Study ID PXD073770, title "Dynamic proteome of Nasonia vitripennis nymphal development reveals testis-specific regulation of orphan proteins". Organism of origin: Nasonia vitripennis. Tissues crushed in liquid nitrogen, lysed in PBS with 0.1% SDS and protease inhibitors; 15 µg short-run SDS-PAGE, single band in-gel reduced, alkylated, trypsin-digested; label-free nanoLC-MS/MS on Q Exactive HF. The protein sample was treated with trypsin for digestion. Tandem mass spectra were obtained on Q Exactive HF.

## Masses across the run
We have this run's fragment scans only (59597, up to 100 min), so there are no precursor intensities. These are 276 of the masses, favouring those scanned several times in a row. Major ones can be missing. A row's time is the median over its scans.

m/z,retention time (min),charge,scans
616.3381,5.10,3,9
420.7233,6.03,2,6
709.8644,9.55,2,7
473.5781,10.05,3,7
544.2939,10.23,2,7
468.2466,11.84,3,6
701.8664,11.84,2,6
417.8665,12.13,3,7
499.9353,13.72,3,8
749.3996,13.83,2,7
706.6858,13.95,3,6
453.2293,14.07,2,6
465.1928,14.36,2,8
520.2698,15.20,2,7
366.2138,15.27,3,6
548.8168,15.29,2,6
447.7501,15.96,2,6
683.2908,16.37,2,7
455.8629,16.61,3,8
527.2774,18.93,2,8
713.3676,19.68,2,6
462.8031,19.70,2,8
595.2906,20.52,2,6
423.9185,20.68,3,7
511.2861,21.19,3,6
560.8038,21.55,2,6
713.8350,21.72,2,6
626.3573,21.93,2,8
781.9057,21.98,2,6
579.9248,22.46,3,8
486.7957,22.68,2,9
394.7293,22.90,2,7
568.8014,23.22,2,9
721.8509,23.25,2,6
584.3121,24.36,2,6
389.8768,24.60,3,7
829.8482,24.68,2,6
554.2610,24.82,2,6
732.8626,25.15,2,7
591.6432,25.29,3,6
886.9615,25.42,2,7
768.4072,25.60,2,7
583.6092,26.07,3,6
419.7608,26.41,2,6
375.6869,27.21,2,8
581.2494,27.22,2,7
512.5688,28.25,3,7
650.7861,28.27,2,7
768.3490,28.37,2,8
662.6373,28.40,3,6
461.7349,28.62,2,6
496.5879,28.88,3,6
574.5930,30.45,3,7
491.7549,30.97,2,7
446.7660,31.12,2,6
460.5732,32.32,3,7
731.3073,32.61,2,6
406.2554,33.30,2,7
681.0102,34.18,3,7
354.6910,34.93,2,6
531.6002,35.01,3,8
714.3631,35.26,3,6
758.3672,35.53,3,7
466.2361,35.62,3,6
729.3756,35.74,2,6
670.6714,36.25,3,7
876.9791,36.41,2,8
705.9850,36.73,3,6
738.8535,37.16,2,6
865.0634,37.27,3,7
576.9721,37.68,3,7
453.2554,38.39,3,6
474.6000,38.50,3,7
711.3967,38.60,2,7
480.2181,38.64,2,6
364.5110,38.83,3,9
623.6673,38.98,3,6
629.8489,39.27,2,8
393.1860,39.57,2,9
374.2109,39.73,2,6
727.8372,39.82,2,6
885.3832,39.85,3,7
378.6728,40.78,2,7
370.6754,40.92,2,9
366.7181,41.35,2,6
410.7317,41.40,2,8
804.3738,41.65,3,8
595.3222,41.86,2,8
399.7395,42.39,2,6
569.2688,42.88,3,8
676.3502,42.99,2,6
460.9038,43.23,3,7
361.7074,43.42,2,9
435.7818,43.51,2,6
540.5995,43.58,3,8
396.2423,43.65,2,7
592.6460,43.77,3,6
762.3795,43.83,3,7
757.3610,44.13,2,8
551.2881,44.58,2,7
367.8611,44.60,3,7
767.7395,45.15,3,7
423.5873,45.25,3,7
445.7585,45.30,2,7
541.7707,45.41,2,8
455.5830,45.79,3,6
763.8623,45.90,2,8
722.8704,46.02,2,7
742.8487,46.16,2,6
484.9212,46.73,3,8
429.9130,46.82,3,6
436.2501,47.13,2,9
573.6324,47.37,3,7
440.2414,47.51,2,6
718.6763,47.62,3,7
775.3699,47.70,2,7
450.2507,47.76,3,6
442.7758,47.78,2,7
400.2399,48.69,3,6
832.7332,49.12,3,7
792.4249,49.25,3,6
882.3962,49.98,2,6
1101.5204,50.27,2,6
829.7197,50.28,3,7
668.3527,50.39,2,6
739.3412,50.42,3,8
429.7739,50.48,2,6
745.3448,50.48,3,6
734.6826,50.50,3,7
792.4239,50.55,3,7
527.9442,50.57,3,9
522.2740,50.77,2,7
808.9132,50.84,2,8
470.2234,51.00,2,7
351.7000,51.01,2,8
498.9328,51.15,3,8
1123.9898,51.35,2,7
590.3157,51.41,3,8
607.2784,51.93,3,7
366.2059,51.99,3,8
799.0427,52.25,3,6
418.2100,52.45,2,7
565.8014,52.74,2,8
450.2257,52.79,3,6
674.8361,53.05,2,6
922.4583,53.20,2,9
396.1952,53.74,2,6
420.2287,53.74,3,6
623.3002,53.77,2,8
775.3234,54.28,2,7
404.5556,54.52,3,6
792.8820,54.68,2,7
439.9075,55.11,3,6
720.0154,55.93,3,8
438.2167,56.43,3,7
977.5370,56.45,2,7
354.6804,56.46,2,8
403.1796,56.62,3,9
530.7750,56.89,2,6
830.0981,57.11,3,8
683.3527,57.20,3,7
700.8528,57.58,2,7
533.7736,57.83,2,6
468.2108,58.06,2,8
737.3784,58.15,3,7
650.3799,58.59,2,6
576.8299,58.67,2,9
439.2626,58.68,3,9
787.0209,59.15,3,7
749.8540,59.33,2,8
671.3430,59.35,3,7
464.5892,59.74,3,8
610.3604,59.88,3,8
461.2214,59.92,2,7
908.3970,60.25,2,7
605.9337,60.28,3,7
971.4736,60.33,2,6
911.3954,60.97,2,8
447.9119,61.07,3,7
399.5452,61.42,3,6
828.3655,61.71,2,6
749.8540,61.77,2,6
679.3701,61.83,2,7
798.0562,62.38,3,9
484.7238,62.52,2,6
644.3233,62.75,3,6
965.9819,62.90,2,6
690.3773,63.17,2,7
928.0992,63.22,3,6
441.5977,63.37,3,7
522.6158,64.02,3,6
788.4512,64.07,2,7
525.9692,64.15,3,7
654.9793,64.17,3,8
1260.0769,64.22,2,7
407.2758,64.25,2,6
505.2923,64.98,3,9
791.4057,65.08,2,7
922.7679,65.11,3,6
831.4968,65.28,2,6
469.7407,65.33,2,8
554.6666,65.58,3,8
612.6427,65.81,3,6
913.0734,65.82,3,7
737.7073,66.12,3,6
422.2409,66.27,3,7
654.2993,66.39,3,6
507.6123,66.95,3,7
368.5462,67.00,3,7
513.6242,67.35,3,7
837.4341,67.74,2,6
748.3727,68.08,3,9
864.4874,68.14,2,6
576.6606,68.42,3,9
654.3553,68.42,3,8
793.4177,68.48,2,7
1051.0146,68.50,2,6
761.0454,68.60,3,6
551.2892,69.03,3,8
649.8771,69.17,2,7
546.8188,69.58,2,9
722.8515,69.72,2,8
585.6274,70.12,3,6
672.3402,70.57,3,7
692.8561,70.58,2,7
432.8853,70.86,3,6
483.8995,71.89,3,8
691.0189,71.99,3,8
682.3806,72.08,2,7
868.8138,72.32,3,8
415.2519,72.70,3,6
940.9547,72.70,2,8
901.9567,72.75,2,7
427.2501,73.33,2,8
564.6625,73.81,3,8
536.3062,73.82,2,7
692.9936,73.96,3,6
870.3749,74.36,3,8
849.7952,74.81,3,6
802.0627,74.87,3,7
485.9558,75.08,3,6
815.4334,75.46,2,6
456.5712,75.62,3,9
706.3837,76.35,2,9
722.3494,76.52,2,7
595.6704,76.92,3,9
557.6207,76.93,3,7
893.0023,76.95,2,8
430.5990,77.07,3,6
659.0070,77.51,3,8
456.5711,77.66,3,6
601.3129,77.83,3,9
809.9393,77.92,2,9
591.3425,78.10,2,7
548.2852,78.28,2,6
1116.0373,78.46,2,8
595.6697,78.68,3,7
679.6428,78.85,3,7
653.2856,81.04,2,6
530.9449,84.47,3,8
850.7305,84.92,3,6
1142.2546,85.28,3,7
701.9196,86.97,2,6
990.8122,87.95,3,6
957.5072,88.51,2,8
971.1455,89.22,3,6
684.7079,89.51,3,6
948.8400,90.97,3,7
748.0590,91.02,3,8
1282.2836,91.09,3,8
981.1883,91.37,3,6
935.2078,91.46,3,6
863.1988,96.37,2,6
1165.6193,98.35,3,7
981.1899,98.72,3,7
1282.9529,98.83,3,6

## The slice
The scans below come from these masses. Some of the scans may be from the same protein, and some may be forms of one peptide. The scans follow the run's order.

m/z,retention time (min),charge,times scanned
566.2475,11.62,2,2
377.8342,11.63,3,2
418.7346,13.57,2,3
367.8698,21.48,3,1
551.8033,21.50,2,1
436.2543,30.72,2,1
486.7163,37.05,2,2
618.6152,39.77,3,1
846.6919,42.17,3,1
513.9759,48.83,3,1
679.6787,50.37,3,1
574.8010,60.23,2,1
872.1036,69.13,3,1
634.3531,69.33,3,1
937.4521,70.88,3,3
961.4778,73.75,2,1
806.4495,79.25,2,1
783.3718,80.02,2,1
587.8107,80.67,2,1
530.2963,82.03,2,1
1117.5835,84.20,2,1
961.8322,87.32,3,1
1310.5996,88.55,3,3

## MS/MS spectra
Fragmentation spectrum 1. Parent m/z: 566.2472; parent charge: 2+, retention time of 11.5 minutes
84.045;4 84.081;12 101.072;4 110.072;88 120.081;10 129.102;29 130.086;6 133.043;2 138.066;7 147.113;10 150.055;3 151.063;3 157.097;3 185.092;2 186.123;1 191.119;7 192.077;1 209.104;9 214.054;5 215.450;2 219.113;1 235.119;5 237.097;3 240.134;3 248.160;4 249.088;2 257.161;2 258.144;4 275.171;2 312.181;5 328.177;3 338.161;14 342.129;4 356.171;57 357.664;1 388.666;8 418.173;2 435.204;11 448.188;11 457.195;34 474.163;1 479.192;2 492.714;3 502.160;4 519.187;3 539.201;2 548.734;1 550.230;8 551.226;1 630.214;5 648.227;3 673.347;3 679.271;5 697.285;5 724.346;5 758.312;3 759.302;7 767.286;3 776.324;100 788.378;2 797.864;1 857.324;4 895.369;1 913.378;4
Annotation:
mz,ion
147.113,y1 +K
275.171,y2 +Q
435.204,y3 +C(+57.02)
550.230,y4 +D
679.271,y5 +E
776.324,y6 +P
388.666,y6^2
913.378,y7 +H
457.195,y7^2
492.714,y8^2 +A
219.113,b2 +FA
356.171,b3 +H
857.324,b7
129.102,y1-H2O
130.086,y1-NH3
257.161,y2-H2O
258.144,y2-NH3
418.173,y3-NH3
758.312,y6-H2O
759.302,y6-NH3
895.369,y7-H2O
448.188,y7-H2O^2
338.161,b3-H2O
191.119,a2
328.177,a3
209.104,internal AH
235.119,internal HP
342.129,internal PED
502.160,internal PEDC(+57.02)
630.214,internal PEDC(+57.02)Q
84.045,imm E-H2O
84.081,imm K-NH3
101.072,imm Q
110.072,imm H
120.081,imm F
133.043,imm C(cam)
Putative peptide: FAHPEDC(+57.02)QK [0.99]
Source protein: Chitin-binding type-2 domain-containing protein (A0A7M6W8F9)

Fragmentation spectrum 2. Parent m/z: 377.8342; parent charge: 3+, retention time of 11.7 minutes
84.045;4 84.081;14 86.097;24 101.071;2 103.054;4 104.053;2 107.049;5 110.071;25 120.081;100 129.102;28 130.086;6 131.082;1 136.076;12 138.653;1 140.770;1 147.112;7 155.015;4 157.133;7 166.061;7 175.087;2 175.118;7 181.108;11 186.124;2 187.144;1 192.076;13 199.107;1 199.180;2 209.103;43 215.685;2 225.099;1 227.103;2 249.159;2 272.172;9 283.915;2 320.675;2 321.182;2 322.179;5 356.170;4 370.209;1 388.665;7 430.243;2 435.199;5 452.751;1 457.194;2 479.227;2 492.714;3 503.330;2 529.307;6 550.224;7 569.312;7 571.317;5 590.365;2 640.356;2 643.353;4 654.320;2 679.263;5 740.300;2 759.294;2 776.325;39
The same neutral mass as scan 1, in a different charge state and at about the same time. Shared peaks include scan 1's y1, y3, y4, y5, y6, y6^2, y7^2 and y8^2.
Annotation:
mz,ion
147.112,y1 +K
435.199,y3 +C(+57.02)Q
550.224,y4 +D
679.263,y5 +E
776.325,y6 +P
388.665,y6^2
457.194,y7^2 +H
492.714,y8^2 +A
356.170,b3 +FAH
129.102,y1-H2O
130.086,y1-NH3
759.294,y6-NH3
181.108,internal AH-CO
199.107,internal PE-CO
209.103,internal AH
227.103,internal PE
84.045,imm E-H2O
84.081,imm K-NH3
101.071,imm Q
110.071,imm H
120.081,imm F
Putative peptide: FAHPEDC(+57.02)QK [0.99]
Source protein: Chitin-binding type-2 domain-containing protein (A0A7M6W8F9)

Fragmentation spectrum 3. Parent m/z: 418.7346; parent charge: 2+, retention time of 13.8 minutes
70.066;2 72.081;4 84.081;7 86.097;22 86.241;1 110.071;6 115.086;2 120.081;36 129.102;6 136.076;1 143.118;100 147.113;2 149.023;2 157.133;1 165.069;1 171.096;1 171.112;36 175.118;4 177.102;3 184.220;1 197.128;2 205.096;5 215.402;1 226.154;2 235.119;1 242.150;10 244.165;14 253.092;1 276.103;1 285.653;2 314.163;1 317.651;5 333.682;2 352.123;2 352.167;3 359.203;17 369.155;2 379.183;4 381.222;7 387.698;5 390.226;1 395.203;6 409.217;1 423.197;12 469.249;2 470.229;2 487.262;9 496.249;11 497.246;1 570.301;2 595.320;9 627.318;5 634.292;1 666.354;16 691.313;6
Annotation:
mz,ion
147.113,y1 +K
244.165,y2 +P
381.222,y3 +H
496.249,y4 +D
595.320,y5 +V
666.354,y6 +A
333.682,y6^2
390.226,y7^2 +L
171.112,b2 +GL
242.150,b3 +A
129.102,y1-H2O
226.154,y2-H2O
143.118,a2
235.119,internal HP
253.092,internal DH
423.197,internal AVDH
70.066,imm P
72.081,imm V
84.081,imm K-NH3
86.097,imm L/I
110.071,imm H
Putative peptide: GLAVDHPK [0.99]
Source protein: Chitin-binding type-2 domain-containing protein (A0A7M6W8F9)

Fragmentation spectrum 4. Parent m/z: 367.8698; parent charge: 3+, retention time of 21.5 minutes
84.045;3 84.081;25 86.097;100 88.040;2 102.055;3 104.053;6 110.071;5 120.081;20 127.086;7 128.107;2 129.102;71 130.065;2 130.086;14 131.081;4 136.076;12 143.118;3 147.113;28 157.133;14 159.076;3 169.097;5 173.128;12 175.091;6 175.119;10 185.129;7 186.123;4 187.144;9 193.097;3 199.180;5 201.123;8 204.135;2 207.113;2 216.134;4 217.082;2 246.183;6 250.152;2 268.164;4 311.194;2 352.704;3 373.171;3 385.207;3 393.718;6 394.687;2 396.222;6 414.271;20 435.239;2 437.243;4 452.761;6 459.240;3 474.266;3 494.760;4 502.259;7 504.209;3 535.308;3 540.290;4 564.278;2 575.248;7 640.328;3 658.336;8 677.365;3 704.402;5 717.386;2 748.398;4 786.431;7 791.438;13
Annotation:
mz,ion
147.113,y1 +K
246.183,y2 +V
414.271,y4 +PA
658.336,y6 +ED
786.431,y7 +K
393.718,y7^2
459.240,y8^2 +M
494.760,y9^2 +A
185.129,b2 +LA
129.102,y1-H2O
130.086,y1-NH3
640.328,y6-H2O
385.207,y7-NH3^2
157.133,a2
169.097,internal PA
268.164,internal PAV
373.171,internal KED
504.209,internal MKED
84.045,imm E-H2O
84.081,imm K-NH3
86.097,imm L/I
88.040,imm D
102.055,imm E
104.053,imm M
Putative peptide: LAMKEDPAVK [0.99]
Source protein: Uncharacterized protein (A0A7M7HIQ2)

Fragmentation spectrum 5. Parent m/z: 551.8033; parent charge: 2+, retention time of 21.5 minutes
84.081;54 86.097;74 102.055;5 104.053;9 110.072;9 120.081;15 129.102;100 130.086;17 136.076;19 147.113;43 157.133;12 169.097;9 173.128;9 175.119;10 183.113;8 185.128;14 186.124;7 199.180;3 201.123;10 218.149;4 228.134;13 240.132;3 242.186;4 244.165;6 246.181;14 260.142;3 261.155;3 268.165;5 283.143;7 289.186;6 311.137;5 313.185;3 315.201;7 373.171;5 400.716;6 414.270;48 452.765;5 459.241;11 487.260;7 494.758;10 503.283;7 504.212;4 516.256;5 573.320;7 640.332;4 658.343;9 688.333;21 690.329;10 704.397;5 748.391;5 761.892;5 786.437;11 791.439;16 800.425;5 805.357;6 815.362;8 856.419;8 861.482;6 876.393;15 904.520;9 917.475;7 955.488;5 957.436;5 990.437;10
Annotation:
mz,ion
147.113,y1 +K
246.181,y2 +V
414.270,y4 +PA
658.343,y6 +ED
786.437,y7 +K
917.475,y8 +M
459.241,y8^2
494.758,y9^2 +A
185.128,b2 +LA
688.333,b6
856.419,b8 +PA
955.488,b9 +V
129.102,y1-H2O
130.086,y1-NH3
640.332,y6-H2O
157.133,a2
268.165,internal PAV
373.171,internal KED
504.212,internal MKED
84.081,imm K-NH3
86.097,imm L/I
102.055,imm E
104.053,imm M
Putative peptide: LAMKEDPAVK isolated at M+1 [0.99]
Source protein: Uncharacterized protein (A0A7M7HIQ2)

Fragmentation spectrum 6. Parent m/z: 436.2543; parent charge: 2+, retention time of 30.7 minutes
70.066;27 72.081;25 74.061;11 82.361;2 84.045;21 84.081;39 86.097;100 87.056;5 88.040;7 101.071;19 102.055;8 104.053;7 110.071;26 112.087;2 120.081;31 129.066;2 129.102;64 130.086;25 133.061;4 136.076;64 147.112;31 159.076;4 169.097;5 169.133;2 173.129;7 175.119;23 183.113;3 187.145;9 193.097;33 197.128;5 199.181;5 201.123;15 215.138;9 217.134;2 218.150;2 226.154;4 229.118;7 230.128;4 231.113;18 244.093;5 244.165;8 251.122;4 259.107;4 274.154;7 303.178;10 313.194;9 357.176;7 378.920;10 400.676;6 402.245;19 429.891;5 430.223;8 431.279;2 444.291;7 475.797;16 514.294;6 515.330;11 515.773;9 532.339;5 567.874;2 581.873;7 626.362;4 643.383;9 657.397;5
Annotation:
mz,ion
175.119,y1 +R
303.178,y3 +AG
402.245,y4 +V
515.330,y5 +L
643.383,y6 +Q
229.118,b2 +LD
357.176,b3 +Q
626.362,y6-NH3
201.123,a2
72.081,imm V
84.045,imm Q-NH3
86.097,imm L/I
88.040,imm D
101.071,imm Q
112.087,imm R-NH3
Putative peptide: LDQLVAGR [0.99]
Source protein: Tyrosinase copper-binding domain-containing protein (A0A7M7Q8P5)

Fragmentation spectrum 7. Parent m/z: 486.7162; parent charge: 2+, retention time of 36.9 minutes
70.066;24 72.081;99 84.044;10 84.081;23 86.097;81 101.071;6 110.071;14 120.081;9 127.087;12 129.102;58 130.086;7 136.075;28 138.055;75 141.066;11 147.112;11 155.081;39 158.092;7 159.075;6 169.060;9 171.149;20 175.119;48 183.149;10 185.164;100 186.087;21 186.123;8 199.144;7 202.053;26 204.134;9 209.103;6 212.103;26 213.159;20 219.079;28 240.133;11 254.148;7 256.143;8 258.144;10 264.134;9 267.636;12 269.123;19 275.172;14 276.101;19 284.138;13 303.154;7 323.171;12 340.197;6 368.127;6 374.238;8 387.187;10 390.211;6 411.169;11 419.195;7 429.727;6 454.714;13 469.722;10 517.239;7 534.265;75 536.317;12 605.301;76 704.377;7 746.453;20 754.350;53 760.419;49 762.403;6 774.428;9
Annotation:
mz,ion
175.119,y1 +R
534.265,y4 +PFD
267.636,y4^2
754.350,y6 +GY
219.079,b2 +AM(+15.99)
276.101,b3 +G
158.092,y1-NH3
517.239,y4-NH3
155.081,b2-CH4SO
212.103,b3-CH4SO
454.714,precursor-CH4SO^2
368.127,internal M(+15.99)GY
70.066,imm P
120.081,imm F
136.075,imm Y
Putative peptide: AM(+15.99)GYPFDR [0.50] or SMGYPFDR [0.10]
More than one peptide fits the precursor and some of the fragments.
Source protein: Tyrosinase copper-binding domain-containing protein (100116823, A0A7M6UVN2), if the peptide is right

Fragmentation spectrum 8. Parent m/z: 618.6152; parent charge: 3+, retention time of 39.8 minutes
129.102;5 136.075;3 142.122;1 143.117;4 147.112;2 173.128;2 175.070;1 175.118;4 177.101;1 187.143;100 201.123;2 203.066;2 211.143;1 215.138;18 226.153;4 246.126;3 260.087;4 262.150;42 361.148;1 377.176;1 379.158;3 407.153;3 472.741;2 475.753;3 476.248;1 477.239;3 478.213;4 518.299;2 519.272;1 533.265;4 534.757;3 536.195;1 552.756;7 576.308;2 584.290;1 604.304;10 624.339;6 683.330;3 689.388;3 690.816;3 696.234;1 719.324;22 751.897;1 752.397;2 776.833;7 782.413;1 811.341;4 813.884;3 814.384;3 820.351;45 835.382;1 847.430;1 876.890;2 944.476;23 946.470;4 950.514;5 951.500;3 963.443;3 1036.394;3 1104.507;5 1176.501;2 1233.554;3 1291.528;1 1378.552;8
Annotation:
mz,ion
175.118,y1 +R
262.150,y2 +S
377.176,y3 +D
476.248,y4 +V
533.265,y5 +G
604.304,y6 +A
719.324,y7 +D
847.430,y8 +K
944.476,y9 +P
472.741,y9^2
1104.507,y10 +C(+57.02)
552.756,y10^2
1233.554,y11 +E
690.816,y12^2 +F
776.833,y14^2 +DG
820.351,y15^2 +S
876.890,y16^2 +L
215.138,b2 +TL
811.341,y15-H2O^2
187.143,a2
173.128,internal LS-CO
175.070,internal SD-CO
201.123,internal LS
203.066,internal SD
226.153,internal PK
260.087,internal SDG
407.153,internal SDGF
Putative peptide: TLSDGFEC(+57.02)PKDAGVDSR [0.99]
Source protein: Chitin-binding type-2 domain-containing protein (A0A7M6W8F9)

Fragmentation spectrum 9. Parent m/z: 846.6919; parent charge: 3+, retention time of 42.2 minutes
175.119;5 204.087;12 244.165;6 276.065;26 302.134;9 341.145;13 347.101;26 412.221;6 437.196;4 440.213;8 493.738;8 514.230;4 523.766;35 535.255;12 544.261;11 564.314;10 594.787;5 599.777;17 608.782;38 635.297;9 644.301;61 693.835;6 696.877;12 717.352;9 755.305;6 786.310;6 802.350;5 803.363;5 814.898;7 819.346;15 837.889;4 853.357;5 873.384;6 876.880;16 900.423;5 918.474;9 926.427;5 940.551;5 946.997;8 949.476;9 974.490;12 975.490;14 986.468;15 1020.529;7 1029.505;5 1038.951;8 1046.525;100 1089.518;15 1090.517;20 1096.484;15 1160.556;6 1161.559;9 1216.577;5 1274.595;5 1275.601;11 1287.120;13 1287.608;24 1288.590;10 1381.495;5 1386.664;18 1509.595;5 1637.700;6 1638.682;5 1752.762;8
Annotation:
mz,ion
244.165,y2 +KP
717.352,y6
1752.762,y14
876.880,y14^2
926.427,y15^2 +V
1096.484,y18^2 +PEN
276.065,b2 +C(+57.02)D
347.101,b3 +A
786.310,b7
1637.700,y13-H2O
1638.682,y13-NH3
819.346,y13-H2O^2
1038.951,y17-H2O^2
Putative peptide: C(+57.02)DAPENVPGC(+57.02)EDWYKDDDKKP [0.90]
Source protein: Chitin-binding type-2 domain-containing protein (A0A7M6W8F9)
Probable co-eluting peptide: VGIM(+15.99)NADGTVNEEVAR [z=2] - y1 175.119, y9 974.490, y10 1089.518, y11 1160.556, y12 1274.595

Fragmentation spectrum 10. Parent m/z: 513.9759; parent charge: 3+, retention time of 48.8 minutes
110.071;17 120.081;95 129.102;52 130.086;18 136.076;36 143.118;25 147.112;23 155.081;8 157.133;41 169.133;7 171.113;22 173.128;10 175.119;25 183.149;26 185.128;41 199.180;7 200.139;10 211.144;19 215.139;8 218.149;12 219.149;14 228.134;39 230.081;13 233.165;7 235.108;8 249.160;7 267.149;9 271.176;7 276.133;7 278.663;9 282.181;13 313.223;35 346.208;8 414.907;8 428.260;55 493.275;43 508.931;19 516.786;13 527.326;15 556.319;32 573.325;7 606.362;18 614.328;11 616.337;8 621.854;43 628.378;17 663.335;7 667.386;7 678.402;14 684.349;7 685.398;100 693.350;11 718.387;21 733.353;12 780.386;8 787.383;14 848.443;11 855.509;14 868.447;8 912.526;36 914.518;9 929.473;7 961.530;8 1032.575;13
Annotation:
mz,ion
147.112,y1 +K
848.443,y8
961.530,y9 +L
1032.575,y10 +A
516.786,y10^2
573.325,y11^2 +L
621.854,y12^2 +P
414.907,y12^3
678.402,y13^2 +L
185.128,b2 +AL
129.102,y1-H2O
130.086,y1-NH3
157.133,a2
Putative peptide: ALLPLALDGTDKGKK [0.99]
Source protein: UNC-45/Cro1/She4 central domain-containing protein (A0A7M7G5Z9)

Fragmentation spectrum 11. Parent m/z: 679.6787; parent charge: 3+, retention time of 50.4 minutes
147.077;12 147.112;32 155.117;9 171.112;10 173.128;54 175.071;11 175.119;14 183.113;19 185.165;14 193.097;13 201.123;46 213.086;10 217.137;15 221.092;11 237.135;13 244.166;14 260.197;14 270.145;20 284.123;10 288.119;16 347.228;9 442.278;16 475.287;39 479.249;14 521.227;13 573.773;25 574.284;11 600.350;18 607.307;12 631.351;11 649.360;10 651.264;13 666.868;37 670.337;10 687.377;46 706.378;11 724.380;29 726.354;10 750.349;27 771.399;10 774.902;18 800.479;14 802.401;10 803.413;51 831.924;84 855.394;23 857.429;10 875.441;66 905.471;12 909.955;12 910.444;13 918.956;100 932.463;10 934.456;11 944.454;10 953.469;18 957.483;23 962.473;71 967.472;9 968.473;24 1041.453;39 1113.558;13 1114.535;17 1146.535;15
Annotation:
mz,ion
147.112,y1 +K
260.197,y2 +L
347.228,y3 +S
475.287,y5 +GA
905.471,y9
631.351,y12^2 +SIR
666.868,y13^2 +A
724.380,y14^2 +D
774.902,y15^2 +T
803.413,y16^2 +G
831.924,y17^2 +G
875.441,y18^2 +S
918.956,y19^2 +S
962.473,y20^2 +S
201.123,b2 +LS
909.955,y19-H2O^2
910.444,y19-NH3^2
953.469,y20-H2O^2
183.113,b2-H2O
270.145,b3-H2O
173.128,a2
147.077,internal SS-CO
175.071,internal SS
288.119,internal TDA
Putative peptide: LSSSGGTDASIRPFADGASLK [0.99]
Source protein: UNC-45/Cro1/She4 central domain-containing protein (A0A7M7G5Z9)

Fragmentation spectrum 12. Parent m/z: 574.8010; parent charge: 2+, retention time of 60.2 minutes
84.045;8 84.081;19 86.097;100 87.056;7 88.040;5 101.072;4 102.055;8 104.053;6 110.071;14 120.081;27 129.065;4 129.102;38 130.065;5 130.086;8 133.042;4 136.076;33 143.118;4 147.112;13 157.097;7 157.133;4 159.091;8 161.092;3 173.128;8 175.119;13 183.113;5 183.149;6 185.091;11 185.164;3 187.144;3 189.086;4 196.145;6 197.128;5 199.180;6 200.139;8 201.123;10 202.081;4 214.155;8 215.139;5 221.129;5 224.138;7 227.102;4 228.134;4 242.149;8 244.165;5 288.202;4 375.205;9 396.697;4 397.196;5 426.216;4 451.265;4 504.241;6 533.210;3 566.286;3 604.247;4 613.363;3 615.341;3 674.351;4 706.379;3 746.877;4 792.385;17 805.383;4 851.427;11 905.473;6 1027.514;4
Annotation:
mz,ion
147.112,y1 +K
244.165,y2 +P
851.427,y7
426.216,y7^2
185.091,b2 +SP
129.102,y1-H2O
130.086,y1-NH3
157.097,a2
566.286,precursor-NH3^2
84.045,imm E-H2O
84.081,imm K-NH3
86.097,imm L/I
102.055,imm E
120.081,imm F
136.076,imm Y
Putative peptide: SPIPEAYFPK [0.90]
Source protein: Tyrosinase copper-binding domain-containing protein (A0A7M7Q8P5)

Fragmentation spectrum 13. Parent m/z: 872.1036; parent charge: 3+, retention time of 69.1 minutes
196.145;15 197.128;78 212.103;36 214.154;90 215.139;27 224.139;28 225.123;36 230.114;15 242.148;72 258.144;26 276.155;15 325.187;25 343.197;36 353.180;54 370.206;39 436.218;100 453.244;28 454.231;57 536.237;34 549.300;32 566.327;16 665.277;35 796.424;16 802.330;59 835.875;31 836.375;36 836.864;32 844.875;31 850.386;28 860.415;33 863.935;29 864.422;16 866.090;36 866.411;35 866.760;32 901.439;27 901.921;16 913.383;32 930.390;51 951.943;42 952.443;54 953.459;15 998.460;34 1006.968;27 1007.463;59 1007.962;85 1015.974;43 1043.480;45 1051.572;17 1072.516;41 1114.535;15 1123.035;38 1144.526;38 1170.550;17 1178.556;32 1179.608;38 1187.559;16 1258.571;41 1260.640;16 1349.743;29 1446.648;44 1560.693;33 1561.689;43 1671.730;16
Annotation:
mz,ion
276.155,y2 +EK
536.237,y4 +ME
665.277,y5 +E
802.330,y6 +H
930.390,y7 +Q
1043.480,y8 +I
1144.526,y9 +T
1258.571,y10 +N
1446.648,y12 +ST
1560.693,y13 +N
844.875,y14^2 +Q
951.943,y16^2 +TL
1015.974,y17^2 +Q
1072.516,y18^2 +L
1123.035,y19^2 +T
242.148,b2 +QL
370.206,b3 +Q
258.144,y2-H2O
1671.730,y14-NH3
835.875,y14-H2O^2
836.375,y14-NH3^2
1006.968,y17-H2O^2
1007.463,y17-NH3^2
1114.535,y19-NH3^2
1178.556,y20-NH3^2
224.139,b2-H2O
225.123,b2-NH3
353.180,b3-NH3
453.244,b4-H2O
454.231,b4-NH3
566.327,b5-H2O
796.424,b7-NH3
214.154,a2
866.090,precursor-H2O^3
866.411,precursor-NH3^3
197.128,internal TL-H2O
212.103,internal QT-H2O
215.139,internal TL
230.114,internal QT
325.187,internal LQT-H2O
343.197,internal LQT
952.443,y16^2 M+1
1007.962,y17-NH3^2 M+1
1561.689,y13 M+1
Putative peptide: QLQTLQTLQNSTNTIQHEMEEK [0.90]
Source protein: Splicing factor, arginine/serine-rich 15 (A0A7M7ITK1)

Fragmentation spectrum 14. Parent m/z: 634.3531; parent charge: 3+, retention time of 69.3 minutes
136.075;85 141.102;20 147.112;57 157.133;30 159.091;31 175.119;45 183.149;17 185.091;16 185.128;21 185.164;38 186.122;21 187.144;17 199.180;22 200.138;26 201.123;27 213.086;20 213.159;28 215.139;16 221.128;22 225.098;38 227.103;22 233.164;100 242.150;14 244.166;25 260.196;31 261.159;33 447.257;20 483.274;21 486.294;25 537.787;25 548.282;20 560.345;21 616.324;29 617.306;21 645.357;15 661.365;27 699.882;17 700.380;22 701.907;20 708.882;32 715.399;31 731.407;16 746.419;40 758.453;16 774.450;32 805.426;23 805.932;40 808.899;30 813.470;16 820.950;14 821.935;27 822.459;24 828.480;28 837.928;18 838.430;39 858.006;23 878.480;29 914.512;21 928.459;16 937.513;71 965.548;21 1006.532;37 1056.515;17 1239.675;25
Annotation:
mz,ion
147.112,y1 +K
447.257,y4 +AQT
560.345,y5 +L
746.419,y6 +W
914.512,y8 +PA
1239.675,y11 +PID
820.950,y15^2
261.159,b2 +LF
645.357,b6-NH3
233.164,a2
159.091,imm W
Putative peptide: LFTTAKPIDPAWLAQTK [0.90]
Source protein: Splicing factor, arginine/serine-rich 15 (A0A7M7ITK1)

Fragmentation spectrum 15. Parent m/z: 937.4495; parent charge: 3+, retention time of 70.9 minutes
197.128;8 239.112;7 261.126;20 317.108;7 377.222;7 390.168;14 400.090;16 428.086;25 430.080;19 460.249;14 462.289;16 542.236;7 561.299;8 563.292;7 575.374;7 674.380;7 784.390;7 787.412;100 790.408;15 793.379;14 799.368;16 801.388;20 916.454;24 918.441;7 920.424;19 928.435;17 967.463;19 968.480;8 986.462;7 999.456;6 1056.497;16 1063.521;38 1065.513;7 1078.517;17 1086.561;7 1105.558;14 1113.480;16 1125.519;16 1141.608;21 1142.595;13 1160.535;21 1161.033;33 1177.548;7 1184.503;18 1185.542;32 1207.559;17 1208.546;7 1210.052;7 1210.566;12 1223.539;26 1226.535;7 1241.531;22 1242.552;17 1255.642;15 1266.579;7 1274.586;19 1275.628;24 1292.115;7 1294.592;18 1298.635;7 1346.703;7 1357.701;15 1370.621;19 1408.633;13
Annotation:
mz,ion
460.249,y4
561.299,y5 +T
674.380,y6 +I
1078.517,y10
1207.559,y11 +E
1370.621,y12 +Y
1160.535,y20^2
1210.052,y21^2 +V
1274.586,y22^2 +E
261.126,b2 +LM(+15.99)
390.168,b3 +E
1223.539,b21^2
197.128,b2-CH4SO
1161.033,y20^2 M+1
Putative peptide: LM(+15.99)EVASELEEYKYESAMDITPSTR isolated at M+2 [0.90]
Source protein: UNC-45/Cro1/She4 central domain-containing protein (A0A7M7G5Z9)

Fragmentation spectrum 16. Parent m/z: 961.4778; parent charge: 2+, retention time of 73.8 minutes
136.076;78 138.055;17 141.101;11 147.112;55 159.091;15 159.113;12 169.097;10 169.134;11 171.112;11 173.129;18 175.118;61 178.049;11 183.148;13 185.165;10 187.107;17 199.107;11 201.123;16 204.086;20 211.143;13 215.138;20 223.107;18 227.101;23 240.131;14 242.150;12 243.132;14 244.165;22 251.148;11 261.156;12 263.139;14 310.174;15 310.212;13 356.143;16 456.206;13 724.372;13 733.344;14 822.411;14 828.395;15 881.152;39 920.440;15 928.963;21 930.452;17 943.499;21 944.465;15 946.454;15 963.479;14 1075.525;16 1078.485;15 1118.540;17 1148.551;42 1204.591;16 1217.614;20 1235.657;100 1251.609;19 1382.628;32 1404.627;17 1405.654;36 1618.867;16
Annotation: no assignments
Putative peptide: no peptide assigned

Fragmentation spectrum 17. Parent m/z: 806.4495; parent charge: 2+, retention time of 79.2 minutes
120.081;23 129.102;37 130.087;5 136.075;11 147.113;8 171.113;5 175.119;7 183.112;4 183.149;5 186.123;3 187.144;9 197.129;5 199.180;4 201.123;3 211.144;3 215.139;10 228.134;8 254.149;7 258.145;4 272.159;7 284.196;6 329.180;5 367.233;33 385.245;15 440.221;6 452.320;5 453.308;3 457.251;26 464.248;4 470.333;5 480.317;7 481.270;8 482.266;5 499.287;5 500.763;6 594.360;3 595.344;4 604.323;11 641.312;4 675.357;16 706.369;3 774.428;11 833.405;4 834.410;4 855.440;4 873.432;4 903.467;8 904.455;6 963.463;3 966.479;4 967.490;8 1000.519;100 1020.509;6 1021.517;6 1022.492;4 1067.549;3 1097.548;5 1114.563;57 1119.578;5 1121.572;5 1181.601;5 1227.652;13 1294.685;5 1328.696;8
Annotation:
mz,ion
175.119,y1 +R
457.251,y4 +PGQ
604.323,y5 +F
675.357,y6 +A
774.428,y7 +V
903.467,y8 +E
1000.519,y9 +P
500.763,y9^2
1114.563,y10 +N
1227.652,y11 +I
1328.696,y12 +T
171.113,b2 +LG
284.196,b3 +I
385.245,b4 +T
440.221,y4-NH3
367.233,b4-H2O
480.317,b5-H2O
594.360,b6-H2O
595.344,b6-NH3
187.144,internal IT-CO
197.129,internal IT-H2O
215.139,internal IT
228.134,internal IN
254.149,internal GIT-H2O
272.159,internal GIT
329.180,internal TIN
120.081,imm F
Putative peptide: LGITINPEVAFPGQR [0.99]
Source protein: UNC-45/Cro1/She4 central domain-containing protein (A0A7M7G5Z9)

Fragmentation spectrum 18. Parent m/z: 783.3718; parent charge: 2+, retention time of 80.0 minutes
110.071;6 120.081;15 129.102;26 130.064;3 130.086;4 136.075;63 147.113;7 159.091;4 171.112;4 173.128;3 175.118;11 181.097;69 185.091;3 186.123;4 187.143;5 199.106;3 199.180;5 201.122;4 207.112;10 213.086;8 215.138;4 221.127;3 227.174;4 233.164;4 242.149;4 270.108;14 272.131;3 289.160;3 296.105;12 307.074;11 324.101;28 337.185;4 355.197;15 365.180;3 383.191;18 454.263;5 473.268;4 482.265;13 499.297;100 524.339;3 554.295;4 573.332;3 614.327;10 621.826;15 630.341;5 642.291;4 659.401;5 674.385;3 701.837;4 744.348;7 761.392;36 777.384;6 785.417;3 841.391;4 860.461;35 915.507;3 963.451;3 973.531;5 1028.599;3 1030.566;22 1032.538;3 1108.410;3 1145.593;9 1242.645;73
Annotation:
mz,ion
175.118,y1 +R
289.160,y2 +N
499.297,y4 +PL
614.327,y5 +D
761.392,y6 +F
860.461,y7 +V
1030.566,y9 +GL
1145.593,y10 +D
1242.645,y11 +P
621.826,y11^2
701.837,y12^2 +C(+57.02)
324.101,b2 +YC(+57.02)
296.105,a2
171.112,internal GL
185.091,internal PD-CO
213.086,internal PD
270.108,internal PDG
383.191,internal PDGL
120.081,imm F
136.075,imm Y
Putative peptide: YC(+57.02)PDGLVFDPLNR [0.99]
Source protein: Chitin-binding type-2 domain-containing protein (A0A7M6W8F9)

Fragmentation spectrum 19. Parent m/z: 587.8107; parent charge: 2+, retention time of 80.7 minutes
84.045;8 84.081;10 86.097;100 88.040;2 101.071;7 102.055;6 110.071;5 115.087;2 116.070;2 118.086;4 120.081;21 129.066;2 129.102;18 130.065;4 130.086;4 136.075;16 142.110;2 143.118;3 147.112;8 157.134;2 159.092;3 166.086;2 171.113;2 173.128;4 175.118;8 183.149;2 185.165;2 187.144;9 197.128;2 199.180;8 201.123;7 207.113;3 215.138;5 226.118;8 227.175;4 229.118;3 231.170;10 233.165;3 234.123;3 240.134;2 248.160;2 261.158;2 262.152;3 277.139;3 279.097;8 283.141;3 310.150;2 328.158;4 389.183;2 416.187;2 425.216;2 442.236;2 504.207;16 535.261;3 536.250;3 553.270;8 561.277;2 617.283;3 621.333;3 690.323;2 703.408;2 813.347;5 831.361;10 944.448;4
Annotation:
mz,ion
118.086,y1 +V
231.170,y2 +L
328.158,b4
425.216,b5 +P
553.270,b6 +Q
831.361,b8 +YD
944.448,b9 +L
310.150,b4-H2O
535.261,b6-H2O
536.250,b6-NH3
813.347,b8-H2O
101.071,a1
129.066,internal AG
199.180,internal LL-CO
201.123,internal DL-CO
226.118,internal PQ
227.175,internal LL
229.118,internal DL
279.097,internal YD
389.183,internal PQY
504.207,internal PQYD
84.045,imm Q-NH3
86.097,imm L/I
88.040,imm D
136.075,imm Y
Putative peptide: QAGAPQYDLLV [0.99]
Source protein: Uncharacterized protein (A0A7M7HIQ2)

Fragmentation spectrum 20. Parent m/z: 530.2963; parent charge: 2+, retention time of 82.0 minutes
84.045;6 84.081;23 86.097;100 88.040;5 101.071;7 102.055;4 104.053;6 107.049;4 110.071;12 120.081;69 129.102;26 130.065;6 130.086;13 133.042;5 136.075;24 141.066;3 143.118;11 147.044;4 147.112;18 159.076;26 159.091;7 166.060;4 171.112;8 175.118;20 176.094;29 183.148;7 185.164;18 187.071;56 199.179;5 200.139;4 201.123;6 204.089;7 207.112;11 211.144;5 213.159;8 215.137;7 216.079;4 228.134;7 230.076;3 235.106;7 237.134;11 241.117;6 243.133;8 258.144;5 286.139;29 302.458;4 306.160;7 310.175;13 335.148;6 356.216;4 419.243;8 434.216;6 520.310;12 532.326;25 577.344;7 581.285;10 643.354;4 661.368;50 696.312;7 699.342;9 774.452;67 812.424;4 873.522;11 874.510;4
Annotation:
mz,ion
175.118,y1 +R
306.160,y2 +M
419.243,y3 +I
532.326,y4 +L
661.368,y5 +E
774.452,y6 +I
873.522,y7 +V
187.071,b2 +DA
286.139,b3 +V
643.354,y5-H2O
88.040,a1
159.076,a2
258.144,a3
143.118,internal AV-CO
171.112,internal AV
185.164,internal VI-CO
213.159,internal VI
215.137,internal IE-CO
243.133,internal IE
356.216,internal IEL
84.045,imm E-H2O
86.097,imm L/I
102.055,imm E
104.053,imm M
Putative peptide: DAVIELIMR [0.99]
Source protein: UNC-45/Cro1/She4 central domain-containing protein (A0A7M7G5Z9)

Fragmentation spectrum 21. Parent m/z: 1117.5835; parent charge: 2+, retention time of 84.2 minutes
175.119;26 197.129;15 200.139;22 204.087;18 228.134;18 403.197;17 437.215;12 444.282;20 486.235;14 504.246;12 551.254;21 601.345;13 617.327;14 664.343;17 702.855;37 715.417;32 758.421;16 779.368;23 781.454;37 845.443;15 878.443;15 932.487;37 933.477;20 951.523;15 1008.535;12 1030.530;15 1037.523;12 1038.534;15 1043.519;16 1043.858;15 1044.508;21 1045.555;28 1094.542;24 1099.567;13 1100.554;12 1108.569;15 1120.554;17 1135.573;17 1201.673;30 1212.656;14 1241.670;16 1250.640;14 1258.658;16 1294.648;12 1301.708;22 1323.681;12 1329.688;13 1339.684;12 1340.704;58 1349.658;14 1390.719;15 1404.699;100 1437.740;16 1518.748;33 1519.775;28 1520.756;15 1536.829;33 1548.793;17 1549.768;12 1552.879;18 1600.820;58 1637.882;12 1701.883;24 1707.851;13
Annotation: no assignments
Putative peptide: not identified

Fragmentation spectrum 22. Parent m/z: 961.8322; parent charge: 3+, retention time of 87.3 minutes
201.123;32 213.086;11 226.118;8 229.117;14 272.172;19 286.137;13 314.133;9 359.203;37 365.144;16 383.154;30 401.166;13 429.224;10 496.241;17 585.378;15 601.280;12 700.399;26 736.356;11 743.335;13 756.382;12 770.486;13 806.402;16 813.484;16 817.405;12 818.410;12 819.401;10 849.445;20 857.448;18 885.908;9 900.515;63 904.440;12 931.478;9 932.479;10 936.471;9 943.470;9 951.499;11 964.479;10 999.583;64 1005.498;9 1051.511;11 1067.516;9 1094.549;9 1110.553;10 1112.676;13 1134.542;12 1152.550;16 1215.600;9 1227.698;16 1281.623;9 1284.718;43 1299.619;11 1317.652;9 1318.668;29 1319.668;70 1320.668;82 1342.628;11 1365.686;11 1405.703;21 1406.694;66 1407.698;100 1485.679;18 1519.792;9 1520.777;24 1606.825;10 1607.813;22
Annotation:
mz,ion
272.172,y2 +PR
359.203,y3 +S
585.378,y5 +LI
700.399,y6 +D
813.484,y7 +I
900.515,y8 +S
999.583,y9 +V
1112.676,y10 +I
1227.698,y11 +D
1284.718,y12 +G
736.356,b6
849.445,b7 +L
936.471,b8 +S
1051.511,b9 +D
1152.550,b10 +T
1299.619,b11 +F
1485.679,b13 +GE
743.335,b13^2
885.908,b16^2 +LGD
857.448,y16-NH3^2
1134.542,b10-H2O
1281.623,b11-H2O
819.401,b15-H2O^2
286.137,internal LGD
Putative peptide: LVHQEELSDTFGELGDIVSIDLISPR isolated at M+1 [0.99]
Source protein: Splicing factor, arginine/serine-rich 15 (A0A7M7ITK1)

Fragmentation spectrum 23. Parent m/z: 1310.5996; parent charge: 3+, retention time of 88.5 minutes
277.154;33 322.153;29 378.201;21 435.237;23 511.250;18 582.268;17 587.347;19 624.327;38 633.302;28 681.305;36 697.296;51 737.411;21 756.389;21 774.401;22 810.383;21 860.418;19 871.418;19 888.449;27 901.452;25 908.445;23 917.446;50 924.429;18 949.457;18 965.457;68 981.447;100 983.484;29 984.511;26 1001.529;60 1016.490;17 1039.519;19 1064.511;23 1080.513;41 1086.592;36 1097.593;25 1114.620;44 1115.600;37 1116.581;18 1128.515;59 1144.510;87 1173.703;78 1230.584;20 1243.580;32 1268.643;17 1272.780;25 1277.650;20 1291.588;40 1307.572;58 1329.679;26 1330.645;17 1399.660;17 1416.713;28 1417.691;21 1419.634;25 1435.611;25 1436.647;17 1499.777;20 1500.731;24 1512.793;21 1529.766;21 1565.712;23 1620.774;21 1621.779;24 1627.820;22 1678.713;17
Annotation: no assignments
Putative peptide: no peptide assigned

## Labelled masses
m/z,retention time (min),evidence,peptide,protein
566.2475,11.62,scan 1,FAHPEDC(+57.02)QK,Chitin-binding type-2 domain-containing protein (A0A7M6W8F9)
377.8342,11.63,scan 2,FAHPEDC(+57.02)QK,Chitin-binding type-2 domain-containing protein (A0A7M6W8F9)
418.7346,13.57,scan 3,GLAVDHPK,Chitin-binding type-2 domain-containing protein (A0A7M6W8F9)
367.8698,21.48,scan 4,LAMKEDPAVK,Uncharacterized protein (A0A7M7HIQ2)
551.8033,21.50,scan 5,LAMKEDPAVK isolated at M+1,Uncharacterized protein (A0A7M7HIQ2)
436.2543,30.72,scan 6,LDQLVAGR,Tyrosinase copper-binding domain-containing protein (A0A7M7Q8P5)
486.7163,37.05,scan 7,AM(+15.99)GYPFDR (uncertain),"Tyrosinase copper-binding domain-containing protein (A0A7M6UVN2), if the peptide is right"
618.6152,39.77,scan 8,TLSDGFEC(+57.02)PKDAGVDSR,Chitin-binding type-2 domain-containing protein (A0A7M6W8F9)
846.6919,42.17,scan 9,C(+57.02)DAPENVPGC(+57.02)EDWYKDDDKKP,Chitin-binding type-2 domain-containing protein (A0A7M6W8F9)
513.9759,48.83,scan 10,ALLPLALDGTDKGKK,UNC-45/Cro1/She4 central domain-containing protein (A0A7M7G5Z9)
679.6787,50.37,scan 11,LSSSGGTDASIRPFADGASLK,UNC-45/Cro1/She4 central domain-containing protein (A0A7M7G5Z9)
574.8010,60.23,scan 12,SPIPEAYFPK,Tyrosinase copper-binding domain-containing protein (A0A7M7Q8P5)
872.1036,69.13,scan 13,QLQTLQTLQNSTNTIQHEMEEK,"Splicing factor, arginine/serine-rich 15 (A0A7M7ITK1)"
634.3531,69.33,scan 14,LFTTAKPIDPAWLAQTK,"Splicing factor, arginine/serine-rich 15 (A0A7M7ITK1)"
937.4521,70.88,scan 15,LM(+15.99)EVASELEEYKYESAMDITPSTR isolated at M+2,UNC-45/Cro1/She4 central domain-containing protein (A0A7M7G5Z9)
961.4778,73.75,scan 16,not assigned,-
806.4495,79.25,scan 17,LGITINPEVAFPGQR,UNC-45/Cro1/She4 central domain-containing protein (A0A7M7G5Z9)
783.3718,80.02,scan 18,YC(+57.02)PDGLVFDPLNR,Chitin-binding type-2 domain-containing protein (A0A7M6W8F9)
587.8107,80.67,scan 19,QAGAPQYDLLV,Uncharacterized protein (A0A7M7HIQ2)
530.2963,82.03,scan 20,DAVIELIMR,UNC-45/Cro1/She4 central domain-containing protein (A0A7M7G5Z9)
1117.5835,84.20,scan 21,not assigned,-
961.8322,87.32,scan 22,LVHQEELSDTFGELGDIVSIDLISPR isolated at M+1,"Splicing factor, arginine/serine-rich 15 (A0A7M7ITK1)"
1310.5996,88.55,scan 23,not assigned,-

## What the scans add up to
- Scans 1, 2, 3, 8, 9 and 18: 5 peptides of Chitin-binding type-2 domain-containing protein (A0A7M6W8F9). These scans cover residues 52-64, 153-186 and 214-234 of its 234 residues.
- Scans 4, 5 and 19: 2 peptides of Uncharacterized protein (A0A7M7HIQ2). These scans cover residues 205-214 and 231-241 of its 241 residues.
- Scans 6 and 12: 2 peptides of Tyrosinase copper-binding domain-containing protein (A0A7M7Q8P5). These scans cover residues 262-279 of its 685 residues.
- Scans 10, 11, 15, 17 and 20: 5 peptides of UNC-45/Cro1/She4 central domain-containing protein (A0A7M7G5Z9). These scans cover residues 301-309, 331-354, 490-510, 673-687 and 696-710 of its 946 residues.
- Scans 13, 14 and 22: 3 peptides of Splicing factor, arginine/serine-rich 15 (A0A7M7ITK1). These scans cover residues 181-197, 308-329 and 562-587 of its 1865 residues.